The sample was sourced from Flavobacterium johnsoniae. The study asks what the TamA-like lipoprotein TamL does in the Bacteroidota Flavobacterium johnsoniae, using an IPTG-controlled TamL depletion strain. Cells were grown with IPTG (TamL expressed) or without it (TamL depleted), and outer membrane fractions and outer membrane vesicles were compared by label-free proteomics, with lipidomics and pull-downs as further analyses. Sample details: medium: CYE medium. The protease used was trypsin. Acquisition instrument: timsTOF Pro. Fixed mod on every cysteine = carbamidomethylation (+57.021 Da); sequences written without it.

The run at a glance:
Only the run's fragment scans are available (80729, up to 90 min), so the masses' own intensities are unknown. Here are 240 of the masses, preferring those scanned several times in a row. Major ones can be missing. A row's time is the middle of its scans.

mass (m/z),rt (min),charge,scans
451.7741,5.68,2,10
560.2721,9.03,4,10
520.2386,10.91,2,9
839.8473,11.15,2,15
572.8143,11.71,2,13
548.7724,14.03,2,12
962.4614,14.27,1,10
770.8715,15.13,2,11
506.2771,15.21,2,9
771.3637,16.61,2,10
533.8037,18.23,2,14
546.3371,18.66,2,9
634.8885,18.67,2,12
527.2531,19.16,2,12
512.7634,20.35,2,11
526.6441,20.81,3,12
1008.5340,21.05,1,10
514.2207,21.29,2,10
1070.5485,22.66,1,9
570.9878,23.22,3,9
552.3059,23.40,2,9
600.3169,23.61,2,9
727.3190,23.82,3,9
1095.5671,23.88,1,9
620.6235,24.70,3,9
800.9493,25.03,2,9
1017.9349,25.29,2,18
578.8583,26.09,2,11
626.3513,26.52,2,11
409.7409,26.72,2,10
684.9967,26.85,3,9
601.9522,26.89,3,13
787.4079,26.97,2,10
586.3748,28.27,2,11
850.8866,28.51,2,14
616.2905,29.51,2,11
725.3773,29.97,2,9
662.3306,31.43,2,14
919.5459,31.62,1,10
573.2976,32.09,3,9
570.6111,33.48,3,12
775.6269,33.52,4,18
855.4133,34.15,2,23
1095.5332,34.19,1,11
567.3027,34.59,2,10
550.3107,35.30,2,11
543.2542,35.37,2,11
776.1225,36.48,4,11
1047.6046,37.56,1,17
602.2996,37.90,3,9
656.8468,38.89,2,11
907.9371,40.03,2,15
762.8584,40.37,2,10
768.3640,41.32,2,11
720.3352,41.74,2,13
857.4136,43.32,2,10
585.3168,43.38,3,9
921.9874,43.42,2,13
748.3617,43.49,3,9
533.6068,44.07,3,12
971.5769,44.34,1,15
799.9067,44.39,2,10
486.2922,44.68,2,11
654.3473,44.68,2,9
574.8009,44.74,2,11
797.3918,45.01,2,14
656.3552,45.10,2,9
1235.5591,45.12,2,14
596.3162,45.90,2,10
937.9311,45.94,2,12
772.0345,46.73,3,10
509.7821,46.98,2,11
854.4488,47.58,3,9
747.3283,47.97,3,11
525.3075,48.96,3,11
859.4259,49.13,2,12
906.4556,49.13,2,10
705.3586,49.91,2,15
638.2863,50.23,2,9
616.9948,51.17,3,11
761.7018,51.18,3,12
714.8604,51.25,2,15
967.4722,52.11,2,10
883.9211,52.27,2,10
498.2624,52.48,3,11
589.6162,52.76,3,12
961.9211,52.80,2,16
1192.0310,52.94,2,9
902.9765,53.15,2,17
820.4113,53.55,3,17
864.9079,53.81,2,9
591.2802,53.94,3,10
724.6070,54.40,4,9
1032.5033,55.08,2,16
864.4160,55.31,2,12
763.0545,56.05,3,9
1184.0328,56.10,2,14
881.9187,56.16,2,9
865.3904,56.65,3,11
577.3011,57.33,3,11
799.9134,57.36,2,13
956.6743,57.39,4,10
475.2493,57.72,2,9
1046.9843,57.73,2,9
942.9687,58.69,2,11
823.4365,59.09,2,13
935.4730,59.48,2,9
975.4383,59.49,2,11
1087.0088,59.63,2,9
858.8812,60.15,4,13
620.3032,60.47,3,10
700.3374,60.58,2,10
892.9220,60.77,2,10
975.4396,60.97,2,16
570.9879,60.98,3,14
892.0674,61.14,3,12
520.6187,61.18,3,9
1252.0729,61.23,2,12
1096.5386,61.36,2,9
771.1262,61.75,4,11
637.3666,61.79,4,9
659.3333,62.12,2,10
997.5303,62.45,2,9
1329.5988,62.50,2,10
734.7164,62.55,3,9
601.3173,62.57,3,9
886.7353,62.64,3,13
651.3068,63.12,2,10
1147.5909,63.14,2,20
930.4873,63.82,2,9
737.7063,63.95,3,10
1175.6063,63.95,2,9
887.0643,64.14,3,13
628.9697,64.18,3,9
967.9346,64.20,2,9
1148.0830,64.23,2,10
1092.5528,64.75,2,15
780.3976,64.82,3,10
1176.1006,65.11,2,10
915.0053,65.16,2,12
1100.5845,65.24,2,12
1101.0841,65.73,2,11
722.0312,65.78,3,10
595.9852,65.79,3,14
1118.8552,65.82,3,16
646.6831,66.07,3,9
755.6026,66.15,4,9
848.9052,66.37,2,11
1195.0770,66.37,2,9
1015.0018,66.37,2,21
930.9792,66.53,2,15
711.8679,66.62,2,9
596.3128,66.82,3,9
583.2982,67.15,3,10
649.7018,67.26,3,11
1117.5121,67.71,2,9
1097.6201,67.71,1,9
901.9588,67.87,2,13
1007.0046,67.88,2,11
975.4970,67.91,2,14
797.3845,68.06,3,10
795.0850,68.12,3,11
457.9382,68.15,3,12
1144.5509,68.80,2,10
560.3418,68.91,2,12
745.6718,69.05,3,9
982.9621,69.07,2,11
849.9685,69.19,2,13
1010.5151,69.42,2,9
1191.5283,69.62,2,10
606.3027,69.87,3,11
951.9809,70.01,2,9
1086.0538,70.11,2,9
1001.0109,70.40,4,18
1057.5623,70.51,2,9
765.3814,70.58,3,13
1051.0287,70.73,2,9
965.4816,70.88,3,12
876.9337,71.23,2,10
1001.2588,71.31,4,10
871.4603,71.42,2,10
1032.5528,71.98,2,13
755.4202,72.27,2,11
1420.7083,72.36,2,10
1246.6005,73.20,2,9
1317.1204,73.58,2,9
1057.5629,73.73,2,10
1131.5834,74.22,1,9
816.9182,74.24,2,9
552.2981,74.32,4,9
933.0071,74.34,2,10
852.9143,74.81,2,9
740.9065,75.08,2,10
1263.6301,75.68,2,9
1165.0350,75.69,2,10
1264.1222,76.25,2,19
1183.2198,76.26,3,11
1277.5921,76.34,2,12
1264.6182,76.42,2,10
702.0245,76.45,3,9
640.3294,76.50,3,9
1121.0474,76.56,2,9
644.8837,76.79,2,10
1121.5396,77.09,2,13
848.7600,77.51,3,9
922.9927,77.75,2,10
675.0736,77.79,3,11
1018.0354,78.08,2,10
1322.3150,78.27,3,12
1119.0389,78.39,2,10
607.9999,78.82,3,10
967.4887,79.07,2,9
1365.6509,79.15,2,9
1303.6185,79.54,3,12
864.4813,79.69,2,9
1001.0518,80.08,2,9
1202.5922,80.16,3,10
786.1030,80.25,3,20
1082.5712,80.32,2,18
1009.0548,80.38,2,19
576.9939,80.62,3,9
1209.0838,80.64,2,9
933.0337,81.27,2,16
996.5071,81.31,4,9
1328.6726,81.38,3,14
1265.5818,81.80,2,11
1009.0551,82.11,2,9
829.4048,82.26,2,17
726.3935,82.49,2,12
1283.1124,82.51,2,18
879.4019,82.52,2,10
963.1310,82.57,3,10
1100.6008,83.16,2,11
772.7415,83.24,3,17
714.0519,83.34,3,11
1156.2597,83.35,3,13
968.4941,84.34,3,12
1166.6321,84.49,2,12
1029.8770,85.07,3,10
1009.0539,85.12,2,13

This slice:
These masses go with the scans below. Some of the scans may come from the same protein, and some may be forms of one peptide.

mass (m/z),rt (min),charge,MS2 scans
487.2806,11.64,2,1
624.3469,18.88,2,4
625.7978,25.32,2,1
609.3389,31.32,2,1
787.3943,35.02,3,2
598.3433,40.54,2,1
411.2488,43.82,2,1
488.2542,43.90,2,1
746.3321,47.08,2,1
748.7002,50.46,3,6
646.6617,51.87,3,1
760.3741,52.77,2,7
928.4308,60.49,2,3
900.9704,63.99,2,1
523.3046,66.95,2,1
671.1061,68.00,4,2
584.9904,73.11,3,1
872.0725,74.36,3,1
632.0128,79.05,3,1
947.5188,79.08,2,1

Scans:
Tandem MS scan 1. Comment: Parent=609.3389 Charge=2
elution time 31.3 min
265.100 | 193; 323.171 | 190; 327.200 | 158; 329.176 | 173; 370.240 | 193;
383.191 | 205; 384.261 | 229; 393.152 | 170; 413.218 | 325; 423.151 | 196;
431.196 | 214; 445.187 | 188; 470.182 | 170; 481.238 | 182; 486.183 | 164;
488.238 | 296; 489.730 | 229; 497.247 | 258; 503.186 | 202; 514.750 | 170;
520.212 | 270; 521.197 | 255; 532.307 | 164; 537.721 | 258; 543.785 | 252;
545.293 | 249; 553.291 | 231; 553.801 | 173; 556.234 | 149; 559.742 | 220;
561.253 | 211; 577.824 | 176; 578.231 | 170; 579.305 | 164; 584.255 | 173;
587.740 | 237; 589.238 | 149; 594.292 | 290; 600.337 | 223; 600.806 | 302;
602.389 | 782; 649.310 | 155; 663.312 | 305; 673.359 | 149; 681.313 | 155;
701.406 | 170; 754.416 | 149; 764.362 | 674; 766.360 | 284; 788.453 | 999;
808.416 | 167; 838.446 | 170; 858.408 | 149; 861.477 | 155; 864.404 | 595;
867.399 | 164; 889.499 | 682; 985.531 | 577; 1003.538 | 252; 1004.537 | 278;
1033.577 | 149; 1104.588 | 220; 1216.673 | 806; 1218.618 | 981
Annotation: {"602.389": "y5", "788.453": "y7", "889.499": "y8", "1003.538": "y9", "1104.588": "y10", "329.176": "b3", "985.531": "y9-H2O", "543.785": "y10-H2O++", "600.337": "parent-H2O++", "1004.537": "y9 M+1"}
Peptide call: LTNTGETILQK
Estimated confidence: 99%

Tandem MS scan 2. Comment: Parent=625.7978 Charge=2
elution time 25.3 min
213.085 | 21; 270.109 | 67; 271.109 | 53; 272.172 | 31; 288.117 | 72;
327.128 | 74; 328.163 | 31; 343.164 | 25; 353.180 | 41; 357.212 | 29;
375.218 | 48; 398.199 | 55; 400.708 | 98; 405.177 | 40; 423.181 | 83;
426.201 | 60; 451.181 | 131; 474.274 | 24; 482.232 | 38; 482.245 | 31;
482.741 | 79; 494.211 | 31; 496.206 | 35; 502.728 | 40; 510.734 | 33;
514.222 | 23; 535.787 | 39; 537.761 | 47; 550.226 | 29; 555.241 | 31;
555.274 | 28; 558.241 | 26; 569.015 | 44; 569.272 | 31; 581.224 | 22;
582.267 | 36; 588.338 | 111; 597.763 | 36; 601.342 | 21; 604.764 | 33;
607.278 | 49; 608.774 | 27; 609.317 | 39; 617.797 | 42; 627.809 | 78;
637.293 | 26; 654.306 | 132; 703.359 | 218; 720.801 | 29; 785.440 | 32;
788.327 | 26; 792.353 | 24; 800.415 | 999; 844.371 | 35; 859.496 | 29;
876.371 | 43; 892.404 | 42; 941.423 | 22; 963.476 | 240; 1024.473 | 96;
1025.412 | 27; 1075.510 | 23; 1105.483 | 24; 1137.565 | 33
Annotation: {"375.218": "y3", "588.338": "y5", "703.359": "y6", "800.415": "y7", "400.708": "y7++", "963.476": "y8", "482.245": "y8++", "288.117": "b3", "451.181": "b4", "876.371": "b8", "357.212": "y3-H2O", "1075.510": "y9-NH3", "537.761": "y9-H2O++", "270.109": "b3-H2O", "213.085": "int PD", "327.128": "int PDN", "555.241": "int PDNVE", "654.306": "int PDNVEV"}
Peptide call: ASEYPDNVEVK
Estimated confidence: 99%

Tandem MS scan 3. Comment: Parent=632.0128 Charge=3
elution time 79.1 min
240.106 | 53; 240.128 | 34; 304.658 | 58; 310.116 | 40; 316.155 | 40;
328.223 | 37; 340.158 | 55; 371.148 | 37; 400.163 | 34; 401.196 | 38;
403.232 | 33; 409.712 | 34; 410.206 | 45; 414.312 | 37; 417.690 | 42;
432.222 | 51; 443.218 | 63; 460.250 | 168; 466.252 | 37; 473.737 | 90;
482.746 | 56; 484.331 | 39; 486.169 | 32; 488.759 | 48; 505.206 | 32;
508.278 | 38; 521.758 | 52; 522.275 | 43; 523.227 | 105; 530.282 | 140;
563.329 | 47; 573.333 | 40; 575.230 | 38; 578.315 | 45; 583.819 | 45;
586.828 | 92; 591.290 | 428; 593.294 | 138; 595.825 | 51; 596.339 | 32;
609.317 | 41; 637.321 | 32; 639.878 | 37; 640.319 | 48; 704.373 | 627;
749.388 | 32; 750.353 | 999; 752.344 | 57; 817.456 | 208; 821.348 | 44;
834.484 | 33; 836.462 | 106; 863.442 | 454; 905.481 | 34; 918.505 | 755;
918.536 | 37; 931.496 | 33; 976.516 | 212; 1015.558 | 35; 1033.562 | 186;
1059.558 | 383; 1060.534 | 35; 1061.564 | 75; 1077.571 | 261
Annotation: {"403.232": "y4", "460.250": "y5", "591.290": "y6", "704.373": "y7", "817.456": "y8", "918.505": "y9", "523.227": "b6", "750.353": "b8", "863.442": "b9", "432.222": "b9++", "976.516": "b10", "488.759": "b10++", "1077.571": "b11", "595.825": "b12++", "443.218": "y5-NH3", "505.206": "b6-H2O", "1059.558": "b11-H2O", "1060.534": "b11-NH3", "530.282": "b11-H2O++", "586.828": "b12-H2O++", "310.116": "int HGD", "328.223": "int LIT"}
Peptide call: AAAHGDINLITLLMGAQGK
Estimated confidence: 99%

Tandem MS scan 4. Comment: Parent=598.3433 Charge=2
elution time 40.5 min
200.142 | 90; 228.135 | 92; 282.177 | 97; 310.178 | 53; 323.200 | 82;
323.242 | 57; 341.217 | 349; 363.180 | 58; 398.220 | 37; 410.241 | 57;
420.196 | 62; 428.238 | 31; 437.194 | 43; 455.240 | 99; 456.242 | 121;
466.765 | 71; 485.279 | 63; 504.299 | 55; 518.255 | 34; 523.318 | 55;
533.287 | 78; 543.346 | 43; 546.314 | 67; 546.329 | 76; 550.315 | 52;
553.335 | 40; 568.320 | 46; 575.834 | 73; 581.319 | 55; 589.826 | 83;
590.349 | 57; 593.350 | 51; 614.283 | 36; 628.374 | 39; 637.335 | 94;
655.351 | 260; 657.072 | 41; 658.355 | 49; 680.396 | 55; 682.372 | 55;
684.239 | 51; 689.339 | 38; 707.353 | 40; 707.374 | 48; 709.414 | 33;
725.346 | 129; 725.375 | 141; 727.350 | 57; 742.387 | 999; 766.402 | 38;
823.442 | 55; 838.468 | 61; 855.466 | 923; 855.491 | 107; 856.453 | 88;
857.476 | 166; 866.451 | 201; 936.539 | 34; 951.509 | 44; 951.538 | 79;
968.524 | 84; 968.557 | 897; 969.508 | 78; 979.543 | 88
Annotation: {"398.220": "y3", "455.240": "y4", "568.320": "y5", "655.351": "y6", "742.387": "y7", "855.466": "y8", "428.238": "y8++", "968.557": "y9", "228.135": "b2", "341.217": "b3", "628.374": "b6", "637.335": "y6-H2O", "725.346": "y7-NH3", "363.180": "y7-NH3++", "951.538": "y9-NH3", "523.318": "b5-H2O", "200.142": "a2", "589.826": "parent-NH3++"}
Peptide call: NILISSLGHNK
Estimated confidence: 99%

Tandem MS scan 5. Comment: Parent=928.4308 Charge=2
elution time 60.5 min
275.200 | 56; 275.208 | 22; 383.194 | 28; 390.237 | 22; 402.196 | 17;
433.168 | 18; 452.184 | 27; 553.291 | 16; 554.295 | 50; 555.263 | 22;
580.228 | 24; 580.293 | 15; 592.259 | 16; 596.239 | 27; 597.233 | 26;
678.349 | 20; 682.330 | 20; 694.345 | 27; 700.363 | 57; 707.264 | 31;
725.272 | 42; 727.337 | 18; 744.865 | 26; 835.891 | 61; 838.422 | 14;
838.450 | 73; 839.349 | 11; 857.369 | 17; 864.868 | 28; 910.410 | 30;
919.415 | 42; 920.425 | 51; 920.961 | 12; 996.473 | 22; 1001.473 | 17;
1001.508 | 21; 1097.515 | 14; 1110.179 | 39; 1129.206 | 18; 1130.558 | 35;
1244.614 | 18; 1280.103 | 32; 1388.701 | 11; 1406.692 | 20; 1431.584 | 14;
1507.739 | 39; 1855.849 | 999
Annotation: {"275.208": "y2", "390.237": "y3", "553.291": "y4", "700.363": "y5", "727.337": "b6", "694.345": "y10-H2O++", "744.865": "y11-H2O++", "433.168": "b4-H2O", "596.239": "b5-H2O", "919.415": "parent-H2O++", "1855.849": "parent"}
Peptide call: DAYTYLEYHFYDKK
Estimated confidence: 90%

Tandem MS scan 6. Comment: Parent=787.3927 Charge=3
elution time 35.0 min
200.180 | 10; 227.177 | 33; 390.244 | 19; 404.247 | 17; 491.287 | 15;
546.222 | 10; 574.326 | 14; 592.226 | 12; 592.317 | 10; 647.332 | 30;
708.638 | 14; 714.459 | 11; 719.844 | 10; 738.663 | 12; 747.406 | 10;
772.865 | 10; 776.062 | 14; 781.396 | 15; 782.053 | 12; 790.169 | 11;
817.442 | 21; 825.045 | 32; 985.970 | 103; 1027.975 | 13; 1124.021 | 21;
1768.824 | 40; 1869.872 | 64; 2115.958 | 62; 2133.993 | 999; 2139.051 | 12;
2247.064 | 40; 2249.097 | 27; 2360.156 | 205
Annotation: {"404.247": "y4", "647.332": "y6", "817.442": "y8", "1768.824": "y16", "1869.872": "y17", "985.970": "y18++", "2133.993": "y19", "2247.064": "y20", "1124.021": "y20++", "227.177": "b2", "390.244": "b3", "491.287": "b4", "2115.958": "y19-H2O", "574.326": "b5-H2O", "781.396": "parent-H2O+++", "2360.156": "parent"}
Peptide call: IIYTTNEYSSNKEAVQDGVTK
Estimated confidence: 90%

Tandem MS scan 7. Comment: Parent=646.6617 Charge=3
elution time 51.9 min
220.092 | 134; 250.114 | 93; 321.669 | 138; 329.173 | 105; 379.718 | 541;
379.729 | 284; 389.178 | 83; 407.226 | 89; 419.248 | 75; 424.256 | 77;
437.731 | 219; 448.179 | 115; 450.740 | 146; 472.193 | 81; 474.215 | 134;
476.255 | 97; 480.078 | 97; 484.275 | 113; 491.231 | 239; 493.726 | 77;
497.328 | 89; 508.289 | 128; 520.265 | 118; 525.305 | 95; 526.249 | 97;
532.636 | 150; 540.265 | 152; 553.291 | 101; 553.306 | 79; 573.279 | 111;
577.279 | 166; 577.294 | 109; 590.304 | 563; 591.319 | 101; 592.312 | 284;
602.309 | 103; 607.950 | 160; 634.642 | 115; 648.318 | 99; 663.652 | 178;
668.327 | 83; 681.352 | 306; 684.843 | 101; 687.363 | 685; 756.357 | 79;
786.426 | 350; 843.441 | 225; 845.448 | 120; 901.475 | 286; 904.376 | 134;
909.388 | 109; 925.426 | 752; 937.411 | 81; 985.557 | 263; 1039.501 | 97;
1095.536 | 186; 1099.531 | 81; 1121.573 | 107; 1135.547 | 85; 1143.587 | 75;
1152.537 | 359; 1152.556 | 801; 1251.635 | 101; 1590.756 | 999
Annotation: {"553.291": "y5", "681.352": "y6", "925.426": "y8", "1095.536": "y10", "1152.556": "y11", "1251.635": "y12", "419.248": "b3", "476.255": "b4", "590.304": "b5", "687.363": "b6", "786.426": "b7", "843.441": "b8", "450.740": "b9++", "1135.547": "y11-NH3", "573.279": "b5-NH3", "684.843": "b13-NH3++", "424.256": "int PVGGL"}
Peptide call: VYRGNPVGGLEDQFGTTK
Estimated confidence: 99%

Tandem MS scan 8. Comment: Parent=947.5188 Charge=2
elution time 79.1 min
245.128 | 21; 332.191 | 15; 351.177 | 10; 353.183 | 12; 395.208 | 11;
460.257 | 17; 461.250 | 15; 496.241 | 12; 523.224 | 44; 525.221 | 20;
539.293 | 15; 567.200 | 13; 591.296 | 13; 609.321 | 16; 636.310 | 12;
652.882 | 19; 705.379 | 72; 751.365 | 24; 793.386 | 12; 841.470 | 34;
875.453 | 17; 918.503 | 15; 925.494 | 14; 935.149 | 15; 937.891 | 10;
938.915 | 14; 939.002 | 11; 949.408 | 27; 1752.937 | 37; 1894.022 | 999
The same neutral mass as scan 3, in a different charge state and at about the same time. The peaks in common include scan 3's b6, y5, y6 and y9.
Annotation: {"332.191": "y3", "460.257": "y5", "591.296": "y6", "918.503": "y9", "351.177": "b4", "523.224": "b6", "636.310": "b7", "539.293": "b11++", "939.002": "parent-NH3++", "1894.022": "parent"}
Peptide call: AAAHGDINLITLLMGAQGK
Estimated confidence: 90%

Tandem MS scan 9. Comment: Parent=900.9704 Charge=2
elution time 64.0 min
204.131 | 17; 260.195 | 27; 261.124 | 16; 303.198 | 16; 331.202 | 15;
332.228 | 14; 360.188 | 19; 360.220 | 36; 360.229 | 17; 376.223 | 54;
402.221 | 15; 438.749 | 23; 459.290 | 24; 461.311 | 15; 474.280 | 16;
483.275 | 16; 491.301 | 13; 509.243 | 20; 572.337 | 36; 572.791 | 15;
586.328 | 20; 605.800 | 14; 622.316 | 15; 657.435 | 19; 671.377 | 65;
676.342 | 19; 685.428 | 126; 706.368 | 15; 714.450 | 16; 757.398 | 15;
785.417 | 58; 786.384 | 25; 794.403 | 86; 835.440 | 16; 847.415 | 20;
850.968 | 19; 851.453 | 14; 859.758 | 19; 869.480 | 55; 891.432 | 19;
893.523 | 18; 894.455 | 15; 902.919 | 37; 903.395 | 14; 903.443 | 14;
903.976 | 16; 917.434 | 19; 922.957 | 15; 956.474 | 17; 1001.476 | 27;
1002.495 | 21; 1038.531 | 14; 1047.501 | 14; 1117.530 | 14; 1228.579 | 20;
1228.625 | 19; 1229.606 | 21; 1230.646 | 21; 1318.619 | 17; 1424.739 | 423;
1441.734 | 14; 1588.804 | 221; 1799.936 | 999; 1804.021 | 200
Annotation: {"204.131": "y2", "303.198": "y3", "360.220": "y4", "459.290": "y5", "671.377": "y7", "785.417": "y8", "1001.476": "y10", "1228.625": "y12", "1424.739": "y14", "794.403": "y15++", "376.223": "b3", "572.337": "b5", "685.428": "b6", "605.800": "y12-H2O++", "657.435": "a6"}
Peptide call: VIYPVLNTDNPDVGVGK at M+1
Estimated confidence: 85%

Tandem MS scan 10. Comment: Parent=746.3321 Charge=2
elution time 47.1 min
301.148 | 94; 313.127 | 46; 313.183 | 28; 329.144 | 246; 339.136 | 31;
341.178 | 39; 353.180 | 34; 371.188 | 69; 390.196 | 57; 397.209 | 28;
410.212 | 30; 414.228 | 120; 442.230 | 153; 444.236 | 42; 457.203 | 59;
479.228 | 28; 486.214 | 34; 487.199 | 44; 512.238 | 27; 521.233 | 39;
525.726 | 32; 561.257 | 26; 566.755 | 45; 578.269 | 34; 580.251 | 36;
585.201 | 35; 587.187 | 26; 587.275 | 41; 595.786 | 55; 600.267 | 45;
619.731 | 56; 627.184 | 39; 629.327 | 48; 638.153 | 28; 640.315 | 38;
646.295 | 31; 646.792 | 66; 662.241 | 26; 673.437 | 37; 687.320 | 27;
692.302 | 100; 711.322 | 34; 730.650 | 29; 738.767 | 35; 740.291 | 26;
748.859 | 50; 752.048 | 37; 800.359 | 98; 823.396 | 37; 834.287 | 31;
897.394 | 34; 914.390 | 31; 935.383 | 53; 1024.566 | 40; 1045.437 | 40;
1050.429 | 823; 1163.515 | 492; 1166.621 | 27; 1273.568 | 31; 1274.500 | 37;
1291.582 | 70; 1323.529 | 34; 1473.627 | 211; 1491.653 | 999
Annotation: {"390.196": "y4", "578.269": "y6", "692.302": "y7", "1050.429": "y10", "525.726": "y10++", "1163.515": "y11", "1291.582": "y13", "646.295": "y13++", "329.144": "b4", "442.230": "b5", "800.359": "b8", "914.390": "b9", "1045.437": "b10", "1274.500": "b13", "1273.568": "y13-H2O", "301.148": "a4", "1491.653": "parent"}
Peptide call: AEGALN[Deamidated]GWNMGGDAK
Estimated confidence: 98%

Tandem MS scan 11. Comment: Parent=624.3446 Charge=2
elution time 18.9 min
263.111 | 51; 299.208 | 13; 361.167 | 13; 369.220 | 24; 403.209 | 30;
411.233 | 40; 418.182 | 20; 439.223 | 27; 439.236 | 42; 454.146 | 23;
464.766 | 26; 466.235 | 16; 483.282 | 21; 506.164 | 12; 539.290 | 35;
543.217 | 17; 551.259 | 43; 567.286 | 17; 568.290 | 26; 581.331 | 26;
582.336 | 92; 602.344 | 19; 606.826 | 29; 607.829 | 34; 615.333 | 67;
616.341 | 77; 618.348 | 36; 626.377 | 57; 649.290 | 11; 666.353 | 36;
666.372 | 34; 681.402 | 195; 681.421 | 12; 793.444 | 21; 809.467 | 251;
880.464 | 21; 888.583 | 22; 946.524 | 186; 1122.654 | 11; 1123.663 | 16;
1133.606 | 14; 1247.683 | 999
Annotation: {"369.220": "y3", "582.336": "y5", "681.402": "y6", "809.467": "y7", "946.524": "y8", "439.236": "b4", "567.286": "b5", "666.353": "b6", "466.235": "y4-NH3", "411.233": "a4", "539.290": "a5", "615.333": "parent-H2O++", "1247.683": "parent"}
Peptide call: STIHQVVNPPR
Estimated confidence: 99%

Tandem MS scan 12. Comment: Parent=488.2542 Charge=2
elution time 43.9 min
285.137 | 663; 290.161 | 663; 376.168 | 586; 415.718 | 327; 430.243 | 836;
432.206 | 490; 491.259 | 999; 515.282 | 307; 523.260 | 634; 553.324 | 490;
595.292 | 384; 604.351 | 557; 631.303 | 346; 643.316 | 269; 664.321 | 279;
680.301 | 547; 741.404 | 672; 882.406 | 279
Annotation: {"491.259": "y4", "604.351": "y5", "741.404": "y6", "643.316": "b6"}
Peptide call: SFHITGWK
Estimated confidence: 99%

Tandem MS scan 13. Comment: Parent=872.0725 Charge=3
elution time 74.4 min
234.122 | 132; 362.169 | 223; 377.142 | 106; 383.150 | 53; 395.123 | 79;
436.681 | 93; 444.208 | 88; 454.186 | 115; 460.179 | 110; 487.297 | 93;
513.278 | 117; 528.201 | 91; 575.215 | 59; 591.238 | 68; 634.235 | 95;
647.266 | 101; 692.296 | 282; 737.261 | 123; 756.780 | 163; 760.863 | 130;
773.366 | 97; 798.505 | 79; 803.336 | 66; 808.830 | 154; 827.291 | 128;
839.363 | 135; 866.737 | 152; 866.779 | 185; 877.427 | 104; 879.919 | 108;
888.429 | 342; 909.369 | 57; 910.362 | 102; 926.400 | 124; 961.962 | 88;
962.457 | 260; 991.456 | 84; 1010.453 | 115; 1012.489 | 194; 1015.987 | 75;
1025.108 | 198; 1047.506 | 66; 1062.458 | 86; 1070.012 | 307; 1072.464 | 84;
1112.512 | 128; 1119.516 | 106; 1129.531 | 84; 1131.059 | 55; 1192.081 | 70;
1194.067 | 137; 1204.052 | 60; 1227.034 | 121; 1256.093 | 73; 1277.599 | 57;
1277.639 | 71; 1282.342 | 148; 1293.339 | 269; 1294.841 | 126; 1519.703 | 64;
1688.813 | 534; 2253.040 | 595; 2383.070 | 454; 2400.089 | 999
Annotation: {"513.278": "y4", "1047.506": "y8", "1688.813": "y14", "888.429": "y15++", "961.962": "y16++", "1012.489": "y17++", "1070.012": "y18++", "2253.040": "y19", "2400.089": "y20", "362.169": "b3", "591.238": "b5", "692.296": "b6", "839.363": "b7", "926.400": "b8", "879.919": "y15-NH3++", "2383.070": "y20-NH3", "909.369": "b8-NH3"}
Peptide call: DVFNDTFSGIQIDDEELYHQTK
Estimated confidence: 90%

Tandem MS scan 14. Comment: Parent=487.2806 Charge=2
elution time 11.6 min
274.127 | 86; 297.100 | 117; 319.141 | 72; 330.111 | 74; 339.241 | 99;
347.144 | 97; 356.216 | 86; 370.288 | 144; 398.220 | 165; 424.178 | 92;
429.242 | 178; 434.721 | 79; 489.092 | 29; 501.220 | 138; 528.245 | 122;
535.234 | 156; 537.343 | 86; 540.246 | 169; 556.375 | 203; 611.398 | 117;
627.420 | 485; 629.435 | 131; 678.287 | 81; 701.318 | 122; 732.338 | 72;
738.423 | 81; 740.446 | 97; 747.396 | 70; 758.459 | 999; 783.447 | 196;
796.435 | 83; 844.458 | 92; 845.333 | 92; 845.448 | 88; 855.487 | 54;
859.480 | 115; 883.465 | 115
Annotation: {"556.375": "y5", "627.420": "y6", "758.459": "y7", "347.144": "b3", "855.487": "y8-NH3", "330.111": "b3-NH3", "319.141": "a3", "339.241": "int PIK"}
Peptide call: TNMAAPIKK
Estimated confidence: 90%

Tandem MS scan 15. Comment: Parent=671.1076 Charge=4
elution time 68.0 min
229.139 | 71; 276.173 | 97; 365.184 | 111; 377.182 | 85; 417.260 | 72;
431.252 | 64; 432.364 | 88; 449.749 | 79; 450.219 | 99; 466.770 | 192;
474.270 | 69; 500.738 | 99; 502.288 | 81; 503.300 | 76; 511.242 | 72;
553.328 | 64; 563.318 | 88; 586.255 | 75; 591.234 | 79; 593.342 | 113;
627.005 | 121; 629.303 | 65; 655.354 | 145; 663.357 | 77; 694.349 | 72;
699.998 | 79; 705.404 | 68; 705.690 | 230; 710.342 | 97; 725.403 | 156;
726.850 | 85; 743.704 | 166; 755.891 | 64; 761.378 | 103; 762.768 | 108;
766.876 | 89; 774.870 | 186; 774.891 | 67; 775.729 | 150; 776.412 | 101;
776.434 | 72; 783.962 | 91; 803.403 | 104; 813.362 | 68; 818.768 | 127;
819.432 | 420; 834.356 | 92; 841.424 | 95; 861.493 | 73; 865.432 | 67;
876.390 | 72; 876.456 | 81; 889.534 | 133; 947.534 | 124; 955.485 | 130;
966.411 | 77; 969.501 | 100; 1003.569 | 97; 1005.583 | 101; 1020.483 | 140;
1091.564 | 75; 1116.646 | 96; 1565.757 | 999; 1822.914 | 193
Annotation: {"655.354": "y5", "1020.483": "y8", "1565.757": "y13", "818.768": "y22+++", "705.404": "b6", "861.493": "b8", "431.252": "b8++", "466.770": "b9++", "1003.569": "b10", "502.288": "b10++", "1116.646": "b11", "377.182": "y6-NH3++", "774.870": "y13-NH3++"}
Peptide call: NLIINHGVAAIPISTFYSDHKDQK
Estimated confidence: 90%

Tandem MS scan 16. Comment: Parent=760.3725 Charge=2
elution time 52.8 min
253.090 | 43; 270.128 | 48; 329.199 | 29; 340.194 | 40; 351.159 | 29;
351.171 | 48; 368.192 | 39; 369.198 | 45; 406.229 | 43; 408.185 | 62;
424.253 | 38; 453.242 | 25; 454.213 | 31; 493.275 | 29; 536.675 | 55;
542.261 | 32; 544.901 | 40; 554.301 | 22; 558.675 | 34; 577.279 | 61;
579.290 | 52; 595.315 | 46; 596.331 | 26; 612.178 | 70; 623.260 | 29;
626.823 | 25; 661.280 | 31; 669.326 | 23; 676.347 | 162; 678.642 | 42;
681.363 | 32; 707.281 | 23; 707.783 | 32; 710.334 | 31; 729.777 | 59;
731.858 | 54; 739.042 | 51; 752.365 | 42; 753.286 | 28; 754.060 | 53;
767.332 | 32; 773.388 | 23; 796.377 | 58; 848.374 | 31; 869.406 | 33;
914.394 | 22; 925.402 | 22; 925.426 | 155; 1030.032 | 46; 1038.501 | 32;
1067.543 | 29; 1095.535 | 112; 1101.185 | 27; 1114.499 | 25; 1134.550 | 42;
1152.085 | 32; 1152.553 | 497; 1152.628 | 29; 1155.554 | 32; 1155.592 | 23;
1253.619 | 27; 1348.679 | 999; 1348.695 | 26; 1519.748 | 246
Compared with scan 7, this peptide measures about 418.23 Da lighter. Shared peaks include scan 7's y6, y8, y10 and y11. Moved by the same mass: that scan's b7 to 368.192 (b4 here).
Annotation: {"406.229": "y4", "681.363": "y6", "796.377": "y7", "925.426": "y8", "1038.501": "y9", "1095.535": "y10", "1152.553": "y11", "1348.679": "y13", "731.858": "y14++", "368.192": "b4", "595.315": "b7", "1114.499": "b11", "454.213": "y8-H2O++", "1134.550": "y11-H2O", "351.171": "b4-NH3", "408.185": "b5-NH3", "424.253": "int PVGGL"}
Peptide call: GNPVGGLEDQFGTTK
Estimated confidence: 99%

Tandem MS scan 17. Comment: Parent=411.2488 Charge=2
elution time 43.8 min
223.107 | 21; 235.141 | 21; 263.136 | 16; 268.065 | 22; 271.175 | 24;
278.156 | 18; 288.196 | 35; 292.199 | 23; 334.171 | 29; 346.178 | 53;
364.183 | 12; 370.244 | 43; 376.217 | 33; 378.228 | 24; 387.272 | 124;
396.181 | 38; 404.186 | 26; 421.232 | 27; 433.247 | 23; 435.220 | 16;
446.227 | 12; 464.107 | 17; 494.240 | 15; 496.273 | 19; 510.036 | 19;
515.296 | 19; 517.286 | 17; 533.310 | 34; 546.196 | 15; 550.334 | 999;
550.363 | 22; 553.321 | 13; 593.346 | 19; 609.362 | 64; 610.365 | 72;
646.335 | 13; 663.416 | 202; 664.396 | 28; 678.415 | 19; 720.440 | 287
Annotation: {"387.272": "y3", "550.334": "y4", "663.416": "y5", "720.440": "y6", "435.220": "b4", "271.175": "y2-NH3", "370.244": "y3-NH3", "533.310": "y4-NH3", "433.247": "int GIYV"}
Peptide call: TGIYVLR
Estimated confidence: 99%

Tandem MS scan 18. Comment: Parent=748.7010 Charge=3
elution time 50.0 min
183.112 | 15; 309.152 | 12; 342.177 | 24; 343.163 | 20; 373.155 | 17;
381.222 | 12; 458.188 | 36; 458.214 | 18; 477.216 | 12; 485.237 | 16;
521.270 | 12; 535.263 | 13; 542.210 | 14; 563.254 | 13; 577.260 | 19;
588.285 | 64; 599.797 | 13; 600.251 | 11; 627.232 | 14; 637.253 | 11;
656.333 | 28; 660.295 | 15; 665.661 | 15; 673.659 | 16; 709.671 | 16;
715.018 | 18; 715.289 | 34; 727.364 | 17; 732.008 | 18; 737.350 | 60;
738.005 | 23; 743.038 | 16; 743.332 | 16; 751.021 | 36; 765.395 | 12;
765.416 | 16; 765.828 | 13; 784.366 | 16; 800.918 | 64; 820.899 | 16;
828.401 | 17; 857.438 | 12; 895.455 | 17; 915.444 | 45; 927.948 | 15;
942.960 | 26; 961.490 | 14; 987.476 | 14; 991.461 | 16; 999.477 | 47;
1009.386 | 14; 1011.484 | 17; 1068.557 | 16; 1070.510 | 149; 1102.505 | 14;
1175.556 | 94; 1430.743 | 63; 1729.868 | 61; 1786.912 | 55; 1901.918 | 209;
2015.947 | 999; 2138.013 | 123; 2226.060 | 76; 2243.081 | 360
Annotation: no assignments
Peptide call: no reliable match
Several fragments fit a peptide of similar m/z: NINDGEAVRVPYSTATGYTSK, 3+, precursor 748.37. Ions: b3 342.177, y7 727.364, y9 915.444, y11 1175.556, y16 1729.868, y18 1901.918

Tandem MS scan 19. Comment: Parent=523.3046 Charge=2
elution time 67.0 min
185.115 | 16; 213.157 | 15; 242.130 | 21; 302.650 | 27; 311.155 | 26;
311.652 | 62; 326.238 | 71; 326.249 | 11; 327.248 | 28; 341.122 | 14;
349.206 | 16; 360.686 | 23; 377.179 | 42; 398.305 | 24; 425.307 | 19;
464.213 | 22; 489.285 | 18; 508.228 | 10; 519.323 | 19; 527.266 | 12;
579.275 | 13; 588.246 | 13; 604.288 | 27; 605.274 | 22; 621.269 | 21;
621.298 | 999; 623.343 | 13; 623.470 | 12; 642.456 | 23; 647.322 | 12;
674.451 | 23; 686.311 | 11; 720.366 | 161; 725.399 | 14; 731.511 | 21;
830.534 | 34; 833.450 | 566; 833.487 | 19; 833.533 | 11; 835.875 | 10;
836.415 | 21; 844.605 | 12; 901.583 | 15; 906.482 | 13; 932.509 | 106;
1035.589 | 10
Annotation: {"377.179": "y3", "621.298": "y5", "311.155": "y5++", "720.366": "y6", "360.686": "y6++", "833.450": "y7", "932.509": "y8", "213.157": "b2", "326.249": "b3", "425.307": "b4"}
Peptide call: IVLVPFSDR
Estimated confidence: 99%

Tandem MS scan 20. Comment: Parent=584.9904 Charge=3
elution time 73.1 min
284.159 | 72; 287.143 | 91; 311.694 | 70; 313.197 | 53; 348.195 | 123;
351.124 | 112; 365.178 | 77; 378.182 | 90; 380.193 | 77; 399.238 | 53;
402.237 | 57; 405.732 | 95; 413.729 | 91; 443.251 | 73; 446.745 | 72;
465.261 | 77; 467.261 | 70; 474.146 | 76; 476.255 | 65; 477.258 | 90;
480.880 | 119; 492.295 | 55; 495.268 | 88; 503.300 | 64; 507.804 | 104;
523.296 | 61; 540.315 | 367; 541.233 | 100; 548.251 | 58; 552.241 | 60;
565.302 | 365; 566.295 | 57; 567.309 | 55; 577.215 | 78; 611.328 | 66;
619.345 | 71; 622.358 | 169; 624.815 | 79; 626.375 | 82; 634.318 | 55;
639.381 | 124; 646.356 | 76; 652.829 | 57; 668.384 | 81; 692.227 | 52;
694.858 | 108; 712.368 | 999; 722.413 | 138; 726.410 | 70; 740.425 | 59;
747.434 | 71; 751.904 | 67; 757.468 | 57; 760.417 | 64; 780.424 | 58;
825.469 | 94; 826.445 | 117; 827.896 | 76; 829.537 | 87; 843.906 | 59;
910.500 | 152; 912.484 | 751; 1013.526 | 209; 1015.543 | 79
Annotation: {"565.302": "y5", "712.368": "y6", "825.469": "y7", "912.484": "y8", "1013.526": "y9", "540.315": "b5", "639.381": "b6", "740.425": "b7", "760.417": "b14++", "523.296": "b5-NH3", "622.358": "b6-NH3", "722.413": "b7-H2O", "910.500": "b9-H2O", "751.904": "b14-NH3++"}
Peptide call: SKLPNVTTSIFTVMSK
Estimated confidence: 99%

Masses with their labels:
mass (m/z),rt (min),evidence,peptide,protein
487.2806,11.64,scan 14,TNMAAPIKK,DUF3347 domain-containing protein (A5FFD9)
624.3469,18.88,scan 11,STIHQVVNPPR,2OG-Fe(II) oxygenase (A5FG14)
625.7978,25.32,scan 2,ASEYPDNVEVK,2OG-Fe(II) oxygenase (A5FG14)
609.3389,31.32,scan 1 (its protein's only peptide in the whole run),LTNTGETILQK,"Transcriptional regulator, MarR family (A0A1M5LG39) (rests on one peptide)"
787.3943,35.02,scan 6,IIYTTNEYSSNKEAVQDGVTK,RagB/SusD domain protein (A5FI96)
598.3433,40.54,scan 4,NILISSLGHNK,L-threonine aldolase (A0A1M7BE39)
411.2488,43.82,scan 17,TGIYVLR,2OG-Fe(II) oxygenase (A5FG14)
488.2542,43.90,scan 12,SFHITGWK,2-keto-4-methylthiobutyrate aminotransferase (A5FP16)
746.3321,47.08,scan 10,AEGALN[Deamidated]GWNMGGDAK,RagB/SusD domain protein (A5FI96)
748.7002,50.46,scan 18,unlabelled,-
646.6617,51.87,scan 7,VYRGNPVGGLEDQFGTTK,RagB/SusD domain protein (A5FI96)
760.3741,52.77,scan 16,GNPVGGLEDQFGTTK,RagB/SusD domain protein (A5FI96)
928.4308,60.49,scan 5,DAYTYLEYHFYDKK,Ribonuclease G (A0A1M5GG77)
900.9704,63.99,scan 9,VIYPVLNTDNPDVGVGK at M+1,RagB/SusD domain protein (A5FI96)
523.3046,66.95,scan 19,IVLVPFSDR,Ribonuclease G (A0A1M5GG77)
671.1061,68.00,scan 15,NLIINHGVAAIPISTFYSDHKDQK,2-keto-4-methylthiobutyrate aminotransferase (A5FP16)
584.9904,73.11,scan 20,SKLPNVTTSIFTVMSK,2-keto-4-methylthiobutyrate aminotransferase (A5FP16)
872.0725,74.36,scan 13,DVFNDTFSGIQIDDEELYHQTK,Ribonuclease G (A0A1M5GG77)
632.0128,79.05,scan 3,AAAHGDINLITLLMGAQGK,2OG-Fe(II) oxygenase (A5FG14)
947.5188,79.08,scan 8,AAAHGDINLITLLMGAQGK,2OG-Fe(II) oxygenase (A5FG14)

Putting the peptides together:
- Scans 2, 3, 8, 11 and 17: 4 peptides of 2OG-Fe(II) oxygenase (Fjoh_2839, A5FG14). These scans cover residues 114-124, 143-149, 191-209 and 248-258 of its 316 residues.
- Scans 5, 13 and 19: 3 peptides of Ribonuclease G (SAMN05444388_101402, A0A1M5GG77). These scans cover residues 178-186, 270-291 and 524-537 of its 543 residues.
- Scans 6, 7, 9, 10 and 16: 5 peptides of RagB/SusD domain protein (Fjoh_2044, A5FI96). These scans cover residues 313-330, 366-380, 474-490 and 496-516 of its 532 residues.
- Scans 12, 15 and 20: 3 peptides of 2-keto-4-methylthiobutyrate aminotransferase (Fjoh_0009, A5FP16). These scans cover residues 2-17, 228-235 and 329-352 of its 375 residues.